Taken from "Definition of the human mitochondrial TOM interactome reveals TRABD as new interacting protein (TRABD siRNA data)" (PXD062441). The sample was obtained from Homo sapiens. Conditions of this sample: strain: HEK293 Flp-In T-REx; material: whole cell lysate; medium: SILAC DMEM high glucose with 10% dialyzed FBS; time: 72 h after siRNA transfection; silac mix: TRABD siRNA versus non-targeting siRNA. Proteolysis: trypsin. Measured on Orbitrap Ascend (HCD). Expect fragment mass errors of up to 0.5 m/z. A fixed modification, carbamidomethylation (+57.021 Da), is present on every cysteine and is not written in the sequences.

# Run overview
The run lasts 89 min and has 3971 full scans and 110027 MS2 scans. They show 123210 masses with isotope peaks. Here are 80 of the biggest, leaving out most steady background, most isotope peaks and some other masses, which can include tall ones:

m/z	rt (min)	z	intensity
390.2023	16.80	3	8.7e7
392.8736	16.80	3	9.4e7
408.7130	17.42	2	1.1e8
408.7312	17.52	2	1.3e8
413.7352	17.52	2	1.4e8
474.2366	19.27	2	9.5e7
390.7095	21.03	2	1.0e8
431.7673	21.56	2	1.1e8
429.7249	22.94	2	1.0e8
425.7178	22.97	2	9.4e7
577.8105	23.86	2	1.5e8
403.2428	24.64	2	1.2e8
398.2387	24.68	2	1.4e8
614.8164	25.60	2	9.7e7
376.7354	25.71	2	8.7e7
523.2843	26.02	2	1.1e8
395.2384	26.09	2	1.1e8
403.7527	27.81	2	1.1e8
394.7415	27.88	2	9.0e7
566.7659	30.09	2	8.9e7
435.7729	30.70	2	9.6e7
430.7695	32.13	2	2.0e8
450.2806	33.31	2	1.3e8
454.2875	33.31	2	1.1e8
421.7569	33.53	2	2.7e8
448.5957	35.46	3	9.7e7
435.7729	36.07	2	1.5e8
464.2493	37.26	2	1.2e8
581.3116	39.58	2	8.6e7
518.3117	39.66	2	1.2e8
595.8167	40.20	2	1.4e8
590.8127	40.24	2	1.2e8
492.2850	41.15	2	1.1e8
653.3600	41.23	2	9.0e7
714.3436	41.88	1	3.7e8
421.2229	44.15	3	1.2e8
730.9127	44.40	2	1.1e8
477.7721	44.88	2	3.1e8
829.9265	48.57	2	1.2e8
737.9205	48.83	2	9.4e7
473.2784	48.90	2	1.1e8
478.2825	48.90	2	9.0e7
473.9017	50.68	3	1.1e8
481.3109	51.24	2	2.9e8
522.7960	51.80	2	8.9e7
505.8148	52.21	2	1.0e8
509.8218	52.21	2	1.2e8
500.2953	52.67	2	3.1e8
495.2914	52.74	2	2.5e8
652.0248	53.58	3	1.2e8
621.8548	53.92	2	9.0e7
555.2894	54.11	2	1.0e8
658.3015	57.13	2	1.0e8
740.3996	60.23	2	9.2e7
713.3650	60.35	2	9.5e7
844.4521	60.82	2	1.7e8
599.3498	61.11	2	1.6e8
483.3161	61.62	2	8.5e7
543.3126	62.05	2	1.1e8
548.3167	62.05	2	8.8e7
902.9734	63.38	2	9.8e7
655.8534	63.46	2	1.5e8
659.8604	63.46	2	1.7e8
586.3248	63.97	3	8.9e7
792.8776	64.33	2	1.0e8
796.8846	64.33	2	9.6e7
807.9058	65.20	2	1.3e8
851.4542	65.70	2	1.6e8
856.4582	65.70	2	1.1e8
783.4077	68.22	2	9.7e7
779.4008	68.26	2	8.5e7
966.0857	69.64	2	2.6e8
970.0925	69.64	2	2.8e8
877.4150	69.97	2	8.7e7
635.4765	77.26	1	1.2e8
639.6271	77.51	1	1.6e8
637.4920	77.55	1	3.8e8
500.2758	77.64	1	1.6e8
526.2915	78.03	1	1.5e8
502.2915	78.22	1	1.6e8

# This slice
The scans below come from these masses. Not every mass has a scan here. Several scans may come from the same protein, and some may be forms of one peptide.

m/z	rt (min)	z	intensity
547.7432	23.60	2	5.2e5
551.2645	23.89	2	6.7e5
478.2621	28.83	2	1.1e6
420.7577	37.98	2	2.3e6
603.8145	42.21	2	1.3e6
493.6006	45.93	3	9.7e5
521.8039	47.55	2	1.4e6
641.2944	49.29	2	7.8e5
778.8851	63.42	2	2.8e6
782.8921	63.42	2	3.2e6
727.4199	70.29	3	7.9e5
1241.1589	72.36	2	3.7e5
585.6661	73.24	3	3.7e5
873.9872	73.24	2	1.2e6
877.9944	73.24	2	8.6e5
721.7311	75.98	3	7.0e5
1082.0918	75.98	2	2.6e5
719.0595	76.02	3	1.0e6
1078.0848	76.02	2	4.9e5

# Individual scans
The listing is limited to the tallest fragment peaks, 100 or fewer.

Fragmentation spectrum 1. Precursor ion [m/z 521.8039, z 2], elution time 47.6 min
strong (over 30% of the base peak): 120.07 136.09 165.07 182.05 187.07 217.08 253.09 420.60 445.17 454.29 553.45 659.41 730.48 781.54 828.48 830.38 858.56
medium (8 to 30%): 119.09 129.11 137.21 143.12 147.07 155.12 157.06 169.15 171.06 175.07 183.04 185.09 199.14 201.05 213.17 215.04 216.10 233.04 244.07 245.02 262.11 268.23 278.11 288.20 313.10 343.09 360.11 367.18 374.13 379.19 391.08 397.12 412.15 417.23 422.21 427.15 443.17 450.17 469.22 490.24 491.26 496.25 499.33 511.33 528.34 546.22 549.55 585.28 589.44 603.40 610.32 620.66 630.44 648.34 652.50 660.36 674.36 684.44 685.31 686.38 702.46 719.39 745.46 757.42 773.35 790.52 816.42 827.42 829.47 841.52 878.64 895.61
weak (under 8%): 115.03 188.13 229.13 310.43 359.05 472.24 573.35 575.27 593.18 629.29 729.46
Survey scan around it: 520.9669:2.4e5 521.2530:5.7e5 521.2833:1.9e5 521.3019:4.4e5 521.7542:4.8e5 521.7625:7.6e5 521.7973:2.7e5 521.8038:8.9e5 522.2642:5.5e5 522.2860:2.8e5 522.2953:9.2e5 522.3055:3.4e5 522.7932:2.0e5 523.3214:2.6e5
Plausible peptides:
#1 FNEVVSVLK[+8.0142] (confidence 0.99)
Source protein: Unconventional myosin-VI (MYO6, Q9UM54)
What each peak is:
  155.12 y1
  244.07 b2-H2O
  262.11 b2
  268.23 y2
  367.18 y3
  374.13 b3-NH3
  454.29 y4
  472.24 b4-H2O
  490.24 b4
  553.45 y5
  589.44 b5
  652.50 y6
  757.42 b7-H2O
  781.54 y7
  895.61 y8

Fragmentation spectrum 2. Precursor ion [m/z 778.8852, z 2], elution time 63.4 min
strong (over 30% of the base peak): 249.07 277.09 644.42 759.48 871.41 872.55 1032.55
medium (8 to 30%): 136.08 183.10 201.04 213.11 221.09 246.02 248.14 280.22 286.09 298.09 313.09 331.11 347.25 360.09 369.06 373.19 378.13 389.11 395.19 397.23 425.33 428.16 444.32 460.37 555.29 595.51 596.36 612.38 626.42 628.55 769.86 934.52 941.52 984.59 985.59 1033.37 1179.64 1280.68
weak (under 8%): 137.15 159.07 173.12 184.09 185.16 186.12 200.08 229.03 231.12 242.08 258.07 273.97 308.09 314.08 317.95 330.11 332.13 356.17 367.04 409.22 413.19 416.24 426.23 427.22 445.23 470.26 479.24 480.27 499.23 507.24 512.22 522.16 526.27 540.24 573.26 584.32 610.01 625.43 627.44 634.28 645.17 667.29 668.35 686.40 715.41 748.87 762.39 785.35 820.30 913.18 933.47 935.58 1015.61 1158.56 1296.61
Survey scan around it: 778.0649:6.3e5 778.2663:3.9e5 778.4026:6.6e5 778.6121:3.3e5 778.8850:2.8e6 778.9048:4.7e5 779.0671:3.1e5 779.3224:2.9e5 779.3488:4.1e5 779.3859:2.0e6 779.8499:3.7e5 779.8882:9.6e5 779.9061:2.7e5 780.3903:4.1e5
Plausible peptides:
#1 FETFCLDPSLVTK (confidence 0.99)
Source protein: Signal recognition particle subunit SRP68 (SRP68, Q9UHB9)
What each peak is:
  231.12 y2-NH3
  248.14 y2
  249.07 a2
  277.09 b2
  347.25 y3
  360.09 b3-H2O
  378.13 b3
  460.37 y4
  507.24 b4-H2O
  626.42 y6-H2O
  644.42 y6
  667.29 b5-H2O
  759.48 y7
  769.86 prec-H2O^2+
  872.55 y8
  1015.61 y9-NH3
  1032.55 y9
  1033.37 y9 13C
  1179.64 y10
  1280.68 y11

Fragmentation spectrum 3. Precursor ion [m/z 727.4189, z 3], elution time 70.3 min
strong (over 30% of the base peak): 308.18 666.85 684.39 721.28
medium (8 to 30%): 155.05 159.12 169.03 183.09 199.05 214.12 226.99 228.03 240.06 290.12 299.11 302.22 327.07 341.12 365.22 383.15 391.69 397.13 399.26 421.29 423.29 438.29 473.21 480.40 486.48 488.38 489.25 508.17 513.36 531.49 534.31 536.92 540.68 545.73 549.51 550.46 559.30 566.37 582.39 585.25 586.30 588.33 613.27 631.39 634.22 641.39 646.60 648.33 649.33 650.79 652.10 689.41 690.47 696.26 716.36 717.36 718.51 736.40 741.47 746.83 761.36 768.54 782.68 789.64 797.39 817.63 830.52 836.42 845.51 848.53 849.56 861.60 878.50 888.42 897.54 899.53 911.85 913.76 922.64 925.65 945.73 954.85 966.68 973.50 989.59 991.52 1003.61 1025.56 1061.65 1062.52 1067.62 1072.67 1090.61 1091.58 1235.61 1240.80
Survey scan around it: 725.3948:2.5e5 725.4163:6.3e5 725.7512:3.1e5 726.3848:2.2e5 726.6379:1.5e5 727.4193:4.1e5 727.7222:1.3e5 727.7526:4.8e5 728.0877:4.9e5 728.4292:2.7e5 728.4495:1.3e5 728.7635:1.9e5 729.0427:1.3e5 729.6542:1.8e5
Plausible peptides:
#1 VAHILNISPPLNLNPVWFK[+8.0142] (confidence 0.99)
Source protein: Hydroxysteroid dehydrogenase-like protein 2 (HSDL2, Q6YN16)
What each peak is:
  155.05 y1
  159.12 imm(W)
  290.12 b3-H2O
  302.22 y2
  308.18 b3
  421.29 b4
  473.21 b9^2+
  488.38 y3
  534.31 b5
  631.39 b6-NH3
  648.33 b6
  666.85 y11^2+
  684.39 y5
  721.28 prec-H2O^3+
  797.39 b15^2+
  830.52 b8-H2O
  848.53 b8
  1025.56 y8
  1235.61 y10

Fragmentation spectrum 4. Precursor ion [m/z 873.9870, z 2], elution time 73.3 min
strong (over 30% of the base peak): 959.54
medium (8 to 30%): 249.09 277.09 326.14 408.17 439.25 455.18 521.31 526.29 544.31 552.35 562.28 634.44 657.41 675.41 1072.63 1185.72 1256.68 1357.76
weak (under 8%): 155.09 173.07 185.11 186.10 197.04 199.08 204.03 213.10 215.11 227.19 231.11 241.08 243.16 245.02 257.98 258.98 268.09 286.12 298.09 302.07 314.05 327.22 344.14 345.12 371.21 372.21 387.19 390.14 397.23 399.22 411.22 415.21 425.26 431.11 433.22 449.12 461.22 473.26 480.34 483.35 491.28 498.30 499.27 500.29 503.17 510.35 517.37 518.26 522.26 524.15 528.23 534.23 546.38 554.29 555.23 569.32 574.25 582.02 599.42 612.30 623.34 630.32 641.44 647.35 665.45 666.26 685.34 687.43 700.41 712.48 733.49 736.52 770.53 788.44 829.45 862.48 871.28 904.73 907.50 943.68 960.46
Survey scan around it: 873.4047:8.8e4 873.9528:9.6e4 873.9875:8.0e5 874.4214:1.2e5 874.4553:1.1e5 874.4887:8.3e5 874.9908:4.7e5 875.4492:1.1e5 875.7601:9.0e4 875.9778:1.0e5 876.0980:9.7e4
Plausible peptides:
#1 EFITALIPEVILCTK (confidence 0.99)
Source protein: RRP12-like protein (RRP12, Q5JTH9)
What each peak is:
  231.11 y2-NH3
  249.09 a2
  277.09 b2
  372.21 b3-H2O
  408.17 y3
  473.26 b4-H2O
  491.28 b4
  521.31 y4
  522.26 y4 13C
  534.23 a5
  544.31 b5-H2O
  562.28 b5
  634.44 y5
  647.35 a6
  657.41 b6-H2O
  675.41 b6
  733.49 y6
  770.53 b7-H2O
  788.44 b7
  862.48 y7
  959.54 y8
  960.46 y8 13C
  1072.63 y9
  1185.72 y10
  1256.68 y11
  1357.76 y12

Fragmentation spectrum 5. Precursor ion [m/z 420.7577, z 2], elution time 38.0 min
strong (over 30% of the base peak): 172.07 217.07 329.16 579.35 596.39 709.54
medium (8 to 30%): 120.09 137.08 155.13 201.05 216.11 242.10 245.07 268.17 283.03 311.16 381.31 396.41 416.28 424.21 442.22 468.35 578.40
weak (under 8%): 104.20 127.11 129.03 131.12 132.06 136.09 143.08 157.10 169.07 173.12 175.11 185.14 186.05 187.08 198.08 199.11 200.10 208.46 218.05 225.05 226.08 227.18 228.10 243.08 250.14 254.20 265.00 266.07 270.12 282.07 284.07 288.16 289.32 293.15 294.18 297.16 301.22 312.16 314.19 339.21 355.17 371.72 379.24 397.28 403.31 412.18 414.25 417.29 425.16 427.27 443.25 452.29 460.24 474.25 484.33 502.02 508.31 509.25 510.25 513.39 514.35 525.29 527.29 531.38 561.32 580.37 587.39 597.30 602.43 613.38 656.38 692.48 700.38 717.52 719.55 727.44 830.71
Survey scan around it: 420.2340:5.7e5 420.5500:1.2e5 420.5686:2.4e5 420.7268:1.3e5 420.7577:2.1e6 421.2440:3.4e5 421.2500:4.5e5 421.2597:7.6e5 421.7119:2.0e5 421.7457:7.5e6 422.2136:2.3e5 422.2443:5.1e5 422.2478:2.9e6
Plausible peptides:
#1 MLQSLLK[+8.0142] (confidence 0.98)
Source protein: Unconventional myosin-VI (MYO6, Q9UM54) (or a close relative)
What each peak is:
  137.08 y1-H2O
  155.13 y1
  217.07 a2
  227.18 b2-H2O
  245.07 b2
  268.17 y2
  355.17 b3-H2O
  381.31 y3
  442.22 b4-H2O
  460.24 b4
  468.35 y4
  578.40 y5-H2O
  579.35 y5-NH3
  580.37 y5-NH3 13C
  596.39 y5
  597.30 y5 13C
  692.48 y6-NH3
  709.54 y6

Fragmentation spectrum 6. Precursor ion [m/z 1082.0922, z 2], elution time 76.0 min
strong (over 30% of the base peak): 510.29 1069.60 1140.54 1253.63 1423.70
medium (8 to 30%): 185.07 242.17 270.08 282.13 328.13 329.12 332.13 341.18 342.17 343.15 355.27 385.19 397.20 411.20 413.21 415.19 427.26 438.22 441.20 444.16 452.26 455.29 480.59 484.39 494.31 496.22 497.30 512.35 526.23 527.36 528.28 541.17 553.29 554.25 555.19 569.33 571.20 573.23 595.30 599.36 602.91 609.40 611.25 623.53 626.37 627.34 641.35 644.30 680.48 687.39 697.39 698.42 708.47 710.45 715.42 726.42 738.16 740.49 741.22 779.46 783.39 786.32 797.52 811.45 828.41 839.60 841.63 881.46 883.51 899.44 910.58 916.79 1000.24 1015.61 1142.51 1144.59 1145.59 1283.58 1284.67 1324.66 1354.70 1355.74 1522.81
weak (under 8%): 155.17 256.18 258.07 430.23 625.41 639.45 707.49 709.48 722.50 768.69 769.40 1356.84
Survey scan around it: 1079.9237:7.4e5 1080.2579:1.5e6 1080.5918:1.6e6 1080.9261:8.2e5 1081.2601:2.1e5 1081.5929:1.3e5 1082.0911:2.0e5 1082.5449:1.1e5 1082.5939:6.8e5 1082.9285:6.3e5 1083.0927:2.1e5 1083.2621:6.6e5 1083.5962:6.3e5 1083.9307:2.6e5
Plausible peptides:
#1 LSVLDLVVALAPCADEAAISK[+8.0142] (confidence 0.99)
Source protein: RRP12-like protein (RRP12, Q5JTH9)
What each peak is:
  155.17 y1
  242.17 y2
  282.13 b3-H2O
  355.27 y3
  385.19 a4
  413.21 b4
  497.30 y5
  510.29 b5-H2O
  528.28 b5
  626.37 y6
  627.34 y12^2+
  641.35 b6
  722.50 b7-H2O
  740.49 b7
  811.45 a8
  839.60 b8
  910.58 b9
  1069.60 y10
  1140.54 y11
  1253.63 y12
  1324.66 y13
  1423.70 y14
  1522.81 y15

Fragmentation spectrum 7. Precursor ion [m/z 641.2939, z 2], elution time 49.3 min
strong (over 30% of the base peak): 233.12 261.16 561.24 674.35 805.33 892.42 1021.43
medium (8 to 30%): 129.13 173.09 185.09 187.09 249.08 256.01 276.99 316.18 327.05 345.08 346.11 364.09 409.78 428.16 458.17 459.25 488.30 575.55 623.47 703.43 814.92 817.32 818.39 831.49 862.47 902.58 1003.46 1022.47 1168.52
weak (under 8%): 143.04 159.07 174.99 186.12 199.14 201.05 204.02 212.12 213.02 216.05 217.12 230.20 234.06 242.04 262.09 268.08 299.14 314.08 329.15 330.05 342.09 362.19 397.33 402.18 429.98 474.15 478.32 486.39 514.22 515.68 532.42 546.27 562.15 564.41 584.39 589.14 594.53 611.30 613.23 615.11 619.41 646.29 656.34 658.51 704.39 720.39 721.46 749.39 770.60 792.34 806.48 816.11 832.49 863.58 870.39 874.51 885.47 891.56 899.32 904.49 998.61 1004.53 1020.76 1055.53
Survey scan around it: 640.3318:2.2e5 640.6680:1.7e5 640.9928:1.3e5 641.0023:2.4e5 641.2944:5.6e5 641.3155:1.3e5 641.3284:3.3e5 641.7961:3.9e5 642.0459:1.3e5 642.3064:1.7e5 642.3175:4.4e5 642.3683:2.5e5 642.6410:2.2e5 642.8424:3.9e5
Plausible peptides:
#1 LFESMLSECR[+10.0083] (confidence 0.99)
Source protein: Signal recognition particle subunit SRP68 (SRP68, Q9UHB9)
What each peak is:
  185.09 y1
  233.12 a2
  261.16 b2
  327.05 y2-H2O
  345.08 y2
  362.19 a3
  459.25 b4-H2O
  474.15 y3
  561.24 y4
  562.15 y4 13C
  656.34 y5-H2O
  674.35 y5
  703.43 b6-H2O
  704.39 b6-H2O 13C
  721.46 b6
  805.33 y6
  806.48 y6 13C
  892.42 y7
  1003.46 y8-H2O
  1004.53 y8-H2O 13C
  1021.43 y8
  1022.47 y8 13C
  1168.52 y9

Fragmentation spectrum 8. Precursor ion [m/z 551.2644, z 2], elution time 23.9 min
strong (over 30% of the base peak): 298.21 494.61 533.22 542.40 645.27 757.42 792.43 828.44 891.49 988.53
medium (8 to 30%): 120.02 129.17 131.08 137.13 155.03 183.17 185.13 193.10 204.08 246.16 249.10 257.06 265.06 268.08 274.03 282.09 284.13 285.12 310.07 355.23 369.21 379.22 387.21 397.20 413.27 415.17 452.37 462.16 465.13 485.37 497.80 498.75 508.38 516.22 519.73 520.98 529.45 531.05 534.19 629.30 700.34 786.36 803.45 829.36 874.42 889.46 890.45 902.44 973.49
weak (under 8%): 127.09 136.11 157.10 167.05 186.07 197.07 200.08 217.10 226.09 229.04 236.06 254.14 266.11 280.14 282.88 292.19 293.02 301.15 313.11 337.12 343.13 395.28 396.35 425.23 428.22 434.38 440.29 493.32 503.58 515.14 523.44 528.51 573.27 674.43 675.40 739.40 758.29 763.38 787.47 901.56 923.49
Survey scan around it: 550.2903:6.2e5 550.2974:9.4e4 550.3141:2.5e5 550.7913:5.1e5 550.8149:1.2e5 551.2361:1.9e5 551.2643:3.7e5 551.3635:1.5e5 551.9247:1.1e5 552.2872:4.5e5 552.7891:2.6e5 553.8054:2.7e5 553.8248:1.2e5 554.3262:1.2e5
Plausible peptides:
#1 LCAGASEDIR[+10.0083] (confidence 0.99)
Source protein: Unconventional myosin-VI (MYO6, Q9UM54)
What each peak is:
  167.05 y1-H2O
  185.13 y1
  246.16 a2
  274.03 b2
  280.14 y2-H2O
  298.21 y2
  379.22 y7^2+
  395.28 y3-H2O
  413.27 y3
  494.61 y9^2+
  629.30 y5
  700.34 y6
  739.40 y7-H2O
  757.42 y7
  758.29 y7 13C
  786.36 b8-H2O
  787.47 b8-H2O 13C
  828.44 y8
  829.36 y8 13C
  889.46 a9
  988.53 y9

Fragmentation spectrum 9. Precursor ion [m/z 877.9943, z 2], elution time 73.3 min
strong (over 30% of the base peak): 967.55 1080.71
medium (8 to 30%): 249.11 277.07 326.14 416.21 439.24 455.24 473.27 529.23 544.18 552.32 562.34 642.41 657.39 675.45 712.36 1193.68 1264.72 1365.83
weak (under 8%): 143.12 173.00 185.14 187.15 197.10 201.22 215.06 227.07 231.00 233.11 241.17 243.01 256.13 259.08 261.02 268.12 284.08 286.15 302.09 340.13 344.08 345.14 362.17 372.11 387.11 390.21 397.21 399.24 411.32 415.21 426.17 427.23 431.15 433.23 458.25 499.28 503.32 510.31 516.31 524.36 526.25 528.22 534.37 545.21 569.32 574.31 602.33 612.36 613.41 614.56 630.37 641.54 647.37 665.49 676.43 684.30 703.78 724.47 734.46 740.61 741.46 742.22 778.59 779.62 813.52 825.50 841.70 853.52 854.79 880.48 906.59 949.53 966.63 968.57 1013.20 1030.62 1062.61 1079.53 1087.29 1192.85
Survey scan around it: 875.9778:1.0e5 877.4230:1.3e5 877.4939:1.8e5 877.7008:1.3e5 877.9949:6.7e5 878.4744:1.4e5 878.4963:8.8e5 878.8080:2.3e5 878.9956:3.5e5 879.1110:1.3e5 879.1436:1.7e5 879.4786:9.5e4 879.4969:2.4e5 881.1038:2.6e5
Compared with scan 4, the neutral mass is about 8.01 Da heavier. Recurring here: that scan's b2, b5 and b6. Shifted by that mass: scan 4's y3 to 416.21, y4 to 529.23, y5 to 642.41, y6 to 741.46, y8 to 967.55.
Plausible peptides:
#1 EFITALIPEVILCTK[+8.0142] (confidence 0.99)
Source protein: RRP12-like protein (RRP12, Q5JTH9)
What each peak is:
  249.11 a2
  256.13 y2
  259.08 b2-H2O
  277.07 b2
  362.17 a3
  372.11 b3-H2O
  390.21 b3
  399.24 y3-NH3
  416.21 y3
  473.27 b4-H2O
  529.23 y4
  534.37 a5
  544.18 b5-H2O
  545.21 b5-H2O 13C
  562.34 b5
  642.41 y5
  647.37 a6
  657.39 b6-H2O
  675.45 b6
  676.43 b6 13C
  724.47 y6-NH3
  741.46 y6
  813.52 y14^2+
  853.52 y7-NH3
  949.53 y8-H2O
  967.55 y8
  968.57 y8 13C
  1062.61 y9-H2O
  1080.71 y9
  1193.68 y10
  1264.72 y11
  1365.83 y12

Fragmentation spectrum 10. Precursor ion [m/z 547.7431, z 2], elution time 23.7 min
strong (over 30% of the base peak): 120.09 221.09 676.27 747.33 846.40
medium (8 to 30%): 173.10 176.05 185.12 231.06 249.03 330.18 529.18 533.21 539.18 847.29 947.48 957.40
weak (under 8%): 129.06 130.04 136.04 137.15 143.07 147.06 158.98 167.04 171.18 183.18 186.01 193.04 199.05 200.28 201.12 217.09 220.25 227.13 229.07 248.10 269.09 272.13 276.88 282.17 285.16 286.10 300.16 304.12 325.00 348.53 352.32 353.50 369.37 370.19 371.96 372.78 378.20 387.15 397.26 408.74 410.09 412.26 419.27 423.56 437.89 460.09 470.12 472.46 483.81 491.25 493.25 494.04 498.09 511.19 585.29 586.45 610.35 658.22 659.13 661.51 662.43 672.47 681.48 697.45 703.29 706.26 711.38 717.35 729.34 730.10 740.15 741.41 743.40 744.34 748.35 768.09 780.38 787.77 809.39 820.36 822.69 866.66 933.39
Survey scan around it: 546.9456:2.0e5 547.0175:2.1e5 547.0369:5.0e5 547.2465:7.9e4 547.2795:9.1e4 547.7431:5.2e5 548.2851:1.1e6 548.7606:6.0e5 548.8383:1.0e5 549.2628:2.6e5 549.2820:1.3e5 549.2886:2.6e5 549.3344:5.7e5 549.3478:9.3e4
Plausible peptides:
#1 FTVAESCDR[+10.0083] (confidence 0.95)
Source protein: Transducin-like enhancer protein 3 (TLE3, Q04726)
What each peak is:
  185.12 y1
  221.09 a2
  231.06 b2-H2O
  249.03 b2
  282.17 y2-H2O
  300.16 y2
  330.18 b3-H2O
  419.27 b4
  529.18 y4-H2O
  676.27 y5
  729.34 y6-H2O
  747.33 y6
  748.35 y6 13C
  846.40 y7
  847.29 y7 13C
  947.48 y8

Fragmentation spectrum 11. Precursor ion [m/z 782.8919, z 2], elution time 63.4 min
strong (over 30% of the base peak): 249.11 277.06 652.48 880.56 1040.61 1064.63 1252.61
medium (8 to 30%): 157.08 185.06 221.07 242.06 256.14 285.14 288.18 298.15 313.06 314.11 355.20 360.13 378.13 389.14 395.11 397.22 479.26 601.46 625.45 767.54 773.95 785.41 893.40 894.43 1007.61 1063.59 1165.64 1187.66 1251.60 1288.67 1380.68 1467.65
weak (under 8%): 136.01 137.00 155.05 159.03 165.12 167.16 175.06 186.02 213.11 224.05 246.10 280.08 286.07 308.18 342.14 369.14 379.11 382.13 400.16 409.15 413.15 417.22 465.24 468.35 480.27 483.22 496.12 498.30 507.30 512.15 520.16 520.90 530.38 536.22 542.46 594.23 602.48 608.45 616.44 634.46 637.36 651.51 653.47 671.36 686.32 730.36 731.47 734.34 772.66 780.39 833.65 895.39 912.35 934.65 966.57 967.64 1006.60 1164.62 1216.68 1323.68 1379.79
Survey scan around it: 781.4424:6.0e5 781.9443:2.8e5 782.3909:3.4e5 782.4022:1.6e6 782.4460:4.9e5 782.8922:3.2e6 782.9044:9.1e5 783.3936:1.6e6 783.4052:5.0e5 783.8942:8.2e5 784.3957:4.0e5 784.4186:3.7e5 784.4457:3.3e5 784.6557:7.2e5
Relative to scan 2, the neutral mass is about 8.01 Da heavier. Shared peaks include that scan's b2 and b3. Moved by the same mass: scan 2's y2 to 256.14, y3 to 355.20, y4 to 468.35, y6 to 652.48, y7 to 767.54.
Plausible peptides:
#1 FETFCLDPSLVTK[+8.0142] (confidence 0.99)
Source protein: Signal recognition particle subunit SRP68 (SRP68, Q9UHB9)
What each peak is:
  155.05 y1
  249.11 a2
  256.14 y2
  277.06 b2
  355.20 y3
  360.13 b3-H2O
  378.13 b3
  468.35 y4
  507.30 b4-H2O
  520.90 y9^2+
  634.46 y6-H2O
  652.48 y6
  653.47 y6 13C
  767.54 y7
  773.95 prec-H2O^2+
  780.39 b6-H2O
  880.56 y8
  1040.61 y9
  1187.66 y10
  1288.67 y11

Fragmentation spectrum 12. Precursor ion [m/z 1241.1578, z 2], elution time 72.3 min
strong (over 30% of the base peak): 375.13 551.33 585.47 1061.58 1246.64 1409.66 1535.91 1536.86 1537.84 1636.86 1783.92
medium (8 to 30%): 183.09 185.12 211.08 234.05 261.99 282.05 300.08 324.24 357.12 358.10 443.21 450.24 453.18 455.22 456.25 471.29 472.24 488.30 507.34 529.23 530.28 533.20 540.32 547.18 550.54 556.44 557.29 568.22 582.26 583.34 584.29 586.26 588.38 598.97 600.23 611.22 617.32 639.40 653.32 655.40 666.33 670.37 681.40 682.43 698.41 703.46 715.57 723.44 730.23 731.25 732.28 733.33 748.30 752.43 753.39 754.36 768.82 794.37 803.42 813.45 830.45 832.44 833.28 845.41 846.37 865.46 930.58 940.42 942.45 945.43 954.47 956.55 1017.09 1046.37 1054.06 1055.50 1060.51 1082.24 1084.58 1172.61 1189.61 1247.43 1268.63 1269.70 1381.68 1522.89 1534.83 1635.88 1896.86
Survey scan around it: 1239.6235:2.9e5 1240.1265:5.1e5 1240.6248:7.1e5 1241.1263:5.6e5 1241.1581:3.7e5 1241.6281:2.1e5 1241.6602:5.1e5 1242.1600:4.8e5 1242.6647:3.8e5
Plausible peptides:
#1 NFLPILFNLYGQPVAAGDTPAPR[+10.0083] (confidence 0.99)
Source protein: RRP12-like protein (RRP12, Q5JTH9)
What each peak is:
  185.12 y1
  234.05 a2
  261.99 b2
  282.05 y2
  357.12 b3-H2O
  358.10 b3-NH3
  375.13 b3
  450.24 y4
  455.22 b4-NH3
  472.24 b4
  551.33 y5
  557.29 a5
  568.22 b5-NH3
  585.47 b5
  666.33 y6
  670.37 a6
  681.40 b6-NH3
  698.41 b6
  723.44 y7
  794.37 y8
  845.41 b7
  865.46 y9
  942.45 b8-NH3
  1054.06 y20^2+
  1055.50 b9-NH3
  1061.58 y11
  1172.61 y12-NH3
  1189.61 y12
  1246.64 y13
  1409.66 y14
  1522.89 y15
  1636.86 y16
  1783.92 y17
  1896.86 y18

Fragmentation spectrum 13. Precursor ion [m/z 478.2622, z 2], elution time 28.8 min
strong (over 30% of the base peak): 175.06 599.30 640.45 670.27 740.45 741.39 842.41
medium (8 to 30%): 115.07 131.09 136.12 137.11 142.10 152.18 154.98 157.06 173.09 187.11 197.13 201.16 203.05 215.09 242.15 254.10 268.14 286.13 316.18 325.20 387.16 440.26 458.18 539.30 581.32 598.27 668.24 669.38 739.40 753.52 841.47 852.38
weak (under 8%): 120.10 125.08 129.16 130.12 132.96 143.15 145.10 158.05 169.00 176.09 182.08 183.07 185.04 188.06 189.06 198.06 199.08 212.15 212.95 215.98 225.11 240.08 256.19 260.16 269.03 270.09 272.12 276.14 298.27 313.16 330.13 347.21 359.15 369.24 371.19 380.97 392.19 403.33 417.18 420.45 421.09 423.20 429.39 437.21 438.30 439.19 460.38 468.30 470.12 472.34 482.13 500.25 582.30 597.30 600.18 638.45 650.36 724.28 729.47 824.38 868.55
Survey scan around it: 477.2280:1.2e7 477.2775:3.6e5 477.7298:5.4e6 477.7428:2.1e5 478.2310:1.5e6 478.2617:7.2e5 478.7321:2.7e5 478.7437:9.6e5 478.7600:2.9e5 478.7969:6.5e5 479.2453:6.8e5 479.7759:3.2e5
Plausible peptides:
#1 SDLTVDAVK[+8.0142] (confidence 0.99)
Source protein: RRP12-like protein (RRP12, Q5JTH9)
What each peak is:
  137.11 y1-H2O
  154.98 y1
  175.06 a2
  185.04 b2-H2O
  203.05 b2
  254.10 y2
  316.18 b3
  325.20 y3
  417.18 b4
  423.20 y4-NH3
  440.26 y4
  539.30 y5
  640.45 y6
  753.52 y7
  868.55 y8

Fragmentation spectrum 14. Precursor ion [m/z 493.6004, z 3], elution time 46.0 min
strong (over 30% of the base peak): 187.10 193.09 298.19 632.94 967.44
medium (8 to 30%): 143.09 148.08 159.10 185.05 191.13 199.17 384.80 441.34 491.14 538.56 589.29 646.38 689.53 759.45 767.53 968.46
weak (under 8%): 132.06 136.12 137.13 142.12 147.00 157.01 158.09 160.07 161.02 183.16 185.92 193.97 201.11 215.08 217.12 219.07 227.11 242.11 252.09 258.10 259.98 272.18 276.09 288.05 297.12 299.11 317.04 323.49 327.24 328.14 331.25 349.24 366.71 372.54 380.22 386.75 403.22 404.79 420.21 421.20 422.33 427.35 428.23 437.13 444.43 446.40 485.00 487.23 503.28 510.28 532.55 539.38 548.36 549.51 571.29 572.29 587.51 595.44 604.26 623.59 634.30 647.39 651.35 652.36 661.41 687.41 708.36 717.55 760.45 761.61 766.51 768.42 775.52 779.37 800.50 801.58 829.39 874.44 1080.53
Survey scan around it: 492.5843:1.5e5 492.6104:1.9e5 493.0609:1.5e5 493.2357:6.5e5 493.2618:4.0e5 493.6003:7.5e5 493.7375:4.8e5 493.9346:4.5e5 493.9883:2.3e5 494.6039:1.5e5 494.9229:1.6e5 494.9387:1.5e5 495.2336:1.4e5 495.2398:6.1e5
Plausible peptides:
#1 TLGMAISER[+10.0083]PDLR[+10.0083] (confidence 0.99)
Source protein: RRP12-like protein (RRP12, Q5JTH9)
What each peak is:
  185.05 y1
  187.10 a2
  215.08 b2
  272.18 b3
  298.19 y2
  510.28 y4
  538.56 y9^2+
  632.94 y11^2+
  689.53 y12^2+

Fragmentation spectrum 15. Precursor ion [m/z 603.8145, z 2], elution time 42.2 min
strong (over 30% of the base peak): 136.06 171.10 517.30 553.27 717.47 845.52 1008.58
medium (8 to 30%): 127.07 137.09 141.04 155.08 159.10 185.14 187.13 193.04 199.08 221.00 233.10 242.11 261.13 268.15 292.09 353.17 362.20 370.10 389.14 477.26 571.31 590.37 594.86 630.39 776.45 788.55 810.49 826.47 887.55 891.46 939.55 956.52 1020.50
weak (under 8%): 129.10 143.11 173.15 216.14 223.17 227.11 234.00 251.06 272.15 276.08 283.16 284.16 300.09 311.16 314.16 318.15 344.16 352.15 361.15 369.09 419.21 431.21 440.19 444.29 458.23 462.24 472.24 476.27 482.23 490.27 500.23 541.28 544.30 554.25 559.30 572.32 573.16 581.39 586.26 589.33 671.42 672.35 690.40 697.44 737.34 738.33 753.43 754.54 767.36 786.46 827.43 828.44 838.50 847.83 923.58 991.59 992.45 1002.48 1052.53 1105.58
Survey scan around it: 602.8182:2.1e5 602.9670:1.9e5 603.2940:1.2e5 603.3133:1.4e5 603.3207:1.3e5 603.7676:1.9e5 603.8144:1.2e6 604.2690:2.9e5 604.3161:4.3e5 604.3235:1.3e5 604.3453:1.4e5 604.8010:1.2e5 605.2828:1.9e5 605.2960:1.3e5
Plausible peptides:
#1 TPYGASIFQSK[+8.0142] (confidence 0.99)
Source protein: Transducin-like enhancer protein 3 (TLE3, Q04726) (or a close relative)
What each peak is:
  136.06 imm(Y)
  155.08 y1
  171.10 a2
  199.08 b2
  242.11 y2
  344.16 b3-H2O
  353.17 y3-NH3
  362.20 b3
  370.10 y3
  419.21 b4
  462.24 a5
  472.24 b5-H2O
  490.27 b5
  500.23 y4-NH3
  517.30 y4
  553.27 y10^2+
  559.30 b6-H2O
  594.86 prec-H2O^2+
  630.39 y5
  672.35 b7-H2O
  690.40 b7
  717.47 y6
  788.55 y7
  828.44 y8-NH3
  845.52 y8
  991.59 y9-NH3
  1008.58 y9
  1052.53 b10
  1105.58 y10

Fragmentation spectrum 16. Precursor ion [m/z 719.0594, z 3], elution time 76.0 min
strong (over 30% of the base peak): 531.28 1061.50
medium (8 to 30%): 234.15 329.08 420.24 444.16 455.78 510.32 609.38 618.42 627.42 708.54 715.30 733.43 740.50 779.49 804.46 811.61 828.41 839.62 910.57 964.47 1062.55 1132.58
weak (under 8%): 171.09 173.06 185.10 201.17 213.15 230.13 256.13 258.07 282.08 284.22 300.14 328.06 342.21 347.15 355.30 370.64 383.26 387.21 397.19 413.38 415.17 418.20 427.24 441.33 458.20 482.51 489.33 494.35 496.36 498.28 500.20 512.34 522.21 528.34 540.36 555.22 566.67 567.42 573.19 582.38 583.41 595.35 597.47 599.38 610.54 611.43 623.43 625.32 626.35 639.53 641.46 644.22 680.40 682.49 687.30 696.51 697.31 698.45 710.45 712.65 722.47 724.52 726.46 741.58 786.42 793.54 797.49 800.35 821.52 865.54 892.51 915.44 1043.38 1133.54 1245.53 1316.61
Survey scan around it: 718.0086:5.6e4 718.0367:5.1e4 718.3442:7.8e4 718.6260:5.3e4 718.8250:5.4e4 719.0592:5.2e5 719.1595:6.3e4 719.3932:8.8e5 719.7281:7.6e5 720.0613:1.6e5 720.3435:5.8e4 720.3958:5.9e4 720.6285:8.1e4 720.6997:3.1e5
Against scan 6, this peptide measures about 8.01 Da lighter. Recurring here: that scan's b4, b5, b6, b7, b8 and b9. Moved by the same mass: scan 6's y2 to 234.15, y5 to 489.33, y6 to 618.42, y10 to 1061.50, y11 to 1132.58.
Plausible peptides:
#1 LSVLDLVVALAPCADEAAISK (confidence 0.99)
Source protein: RRP12-like protein (RRP12, Q5JTH9)
What each peak is:
  201.17 b2
  234.15 y2
  413.38 b4
  455.78 b9^2+
  489.33 y5
  510.32 b5-H2O
  512.34 b10^2+
  528.34 b5
  531.28 y10^2+
  618.42 y6
  641.46 b6
  708.54 y14^2+
  722.47 b7-H2O
  733.43 y7
  740.50 b7
  741.58 b7 13C
  786.42 y8-H2O
  804.46 y8
  811.61 a8
  821.52 b8-H2O
  839.62 b8
  910.57 b9
  964.47 y9
  1061.50 y10
  1062.55 y10 13C
  1132.58 y11
  1133.54 y11 13C
  1316.61 y13

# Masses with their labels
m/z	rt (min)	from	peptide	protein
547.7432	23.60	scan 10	FTVAESCDR[+10.0083]	TLE3
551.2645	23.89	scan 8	LCAGASEDIR[+10.0083]	MYO6
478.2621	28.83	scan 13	SDLTVDAVK[+8.0142]	RRP12
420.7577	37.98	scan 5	MLQSLLK[+8.0142]	MYO6 (or a close relative)
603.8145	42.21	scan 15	TPYGASIFQSK[+8.0142]	TLE3 (or a close relative)
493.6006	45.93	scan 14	TLGMAISER[+10.0083]PDLR[+10.0083]	RRP12
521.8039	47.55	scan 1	FNEVVSVLK[+8.0142]	MYO6
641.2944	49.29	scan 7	LFESMLSECR[+10.0083]	SRP68
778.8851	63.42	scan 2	FETFCLDPSLVTK	SRP68
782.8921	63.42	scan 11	FETFCLDPSLVTK[+8.0142]	SRP68
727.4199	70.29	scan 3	VAHILNISPPLNLNPVWFK[+8.0142]	HSDL2
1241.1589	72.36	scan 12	NFLPILFNLYGQPVAAGDTPAPR[+10.0083]	RRP12
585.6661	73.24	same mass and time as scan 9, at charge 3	EFITALIPEVILCTK[+8.0142]	RRP12
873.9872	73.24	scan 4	EFITALIPEVILCTK	RRP12
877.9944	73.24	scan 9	EFITALIPEVILCTK[+8.0142]	RRP12
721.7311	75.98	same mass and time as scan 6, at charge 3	LSVLDLVVALAPCADEAAISK[+8.0142]	RRP12
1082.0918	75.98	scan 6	LSVLDLVVALAPCADEAAISK[+8.0142]	RRP12
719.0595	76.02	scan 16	LSVLDLVVALAPCADEAAISK	RRP12
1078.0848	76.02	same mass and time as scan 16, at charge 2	LSVLDLVVALAPCADEAAISK	RRP12

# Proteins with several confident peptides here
- Scans 1, 5 and 8: 3 peptides of Unconventional myosin-VI (MYO6, Q9UM54). These scans cover residues 251-260, 853-861 and 1288-1294 of its 1294 residues. 1 of the peptides could also come from a close relative.
- Scans 2, 7 and 11: 2 peptides of Signal recognition particle subunit SRP68 (SRP68, Q9UHB9). These scans cover residues 336-345 and 558-570 of its 627 residues.
- Scans 4, 6, 9, 12, 13, 14 and 16: 5 peptides of RRP12-like protein (RRP12, Q5JTH9). These scans cover residues 49-57, 646-658, 688-710, 751-771 and 853-867 of its 1297 residues.
- Scans 10 and 15: 2 peptides of Transducin-like enhancer protein 3 (TLE3, Q04726). These scans cover residues 20-28 and 729-739 of its 772 residues. 1 of the peptides could also come from a close relative.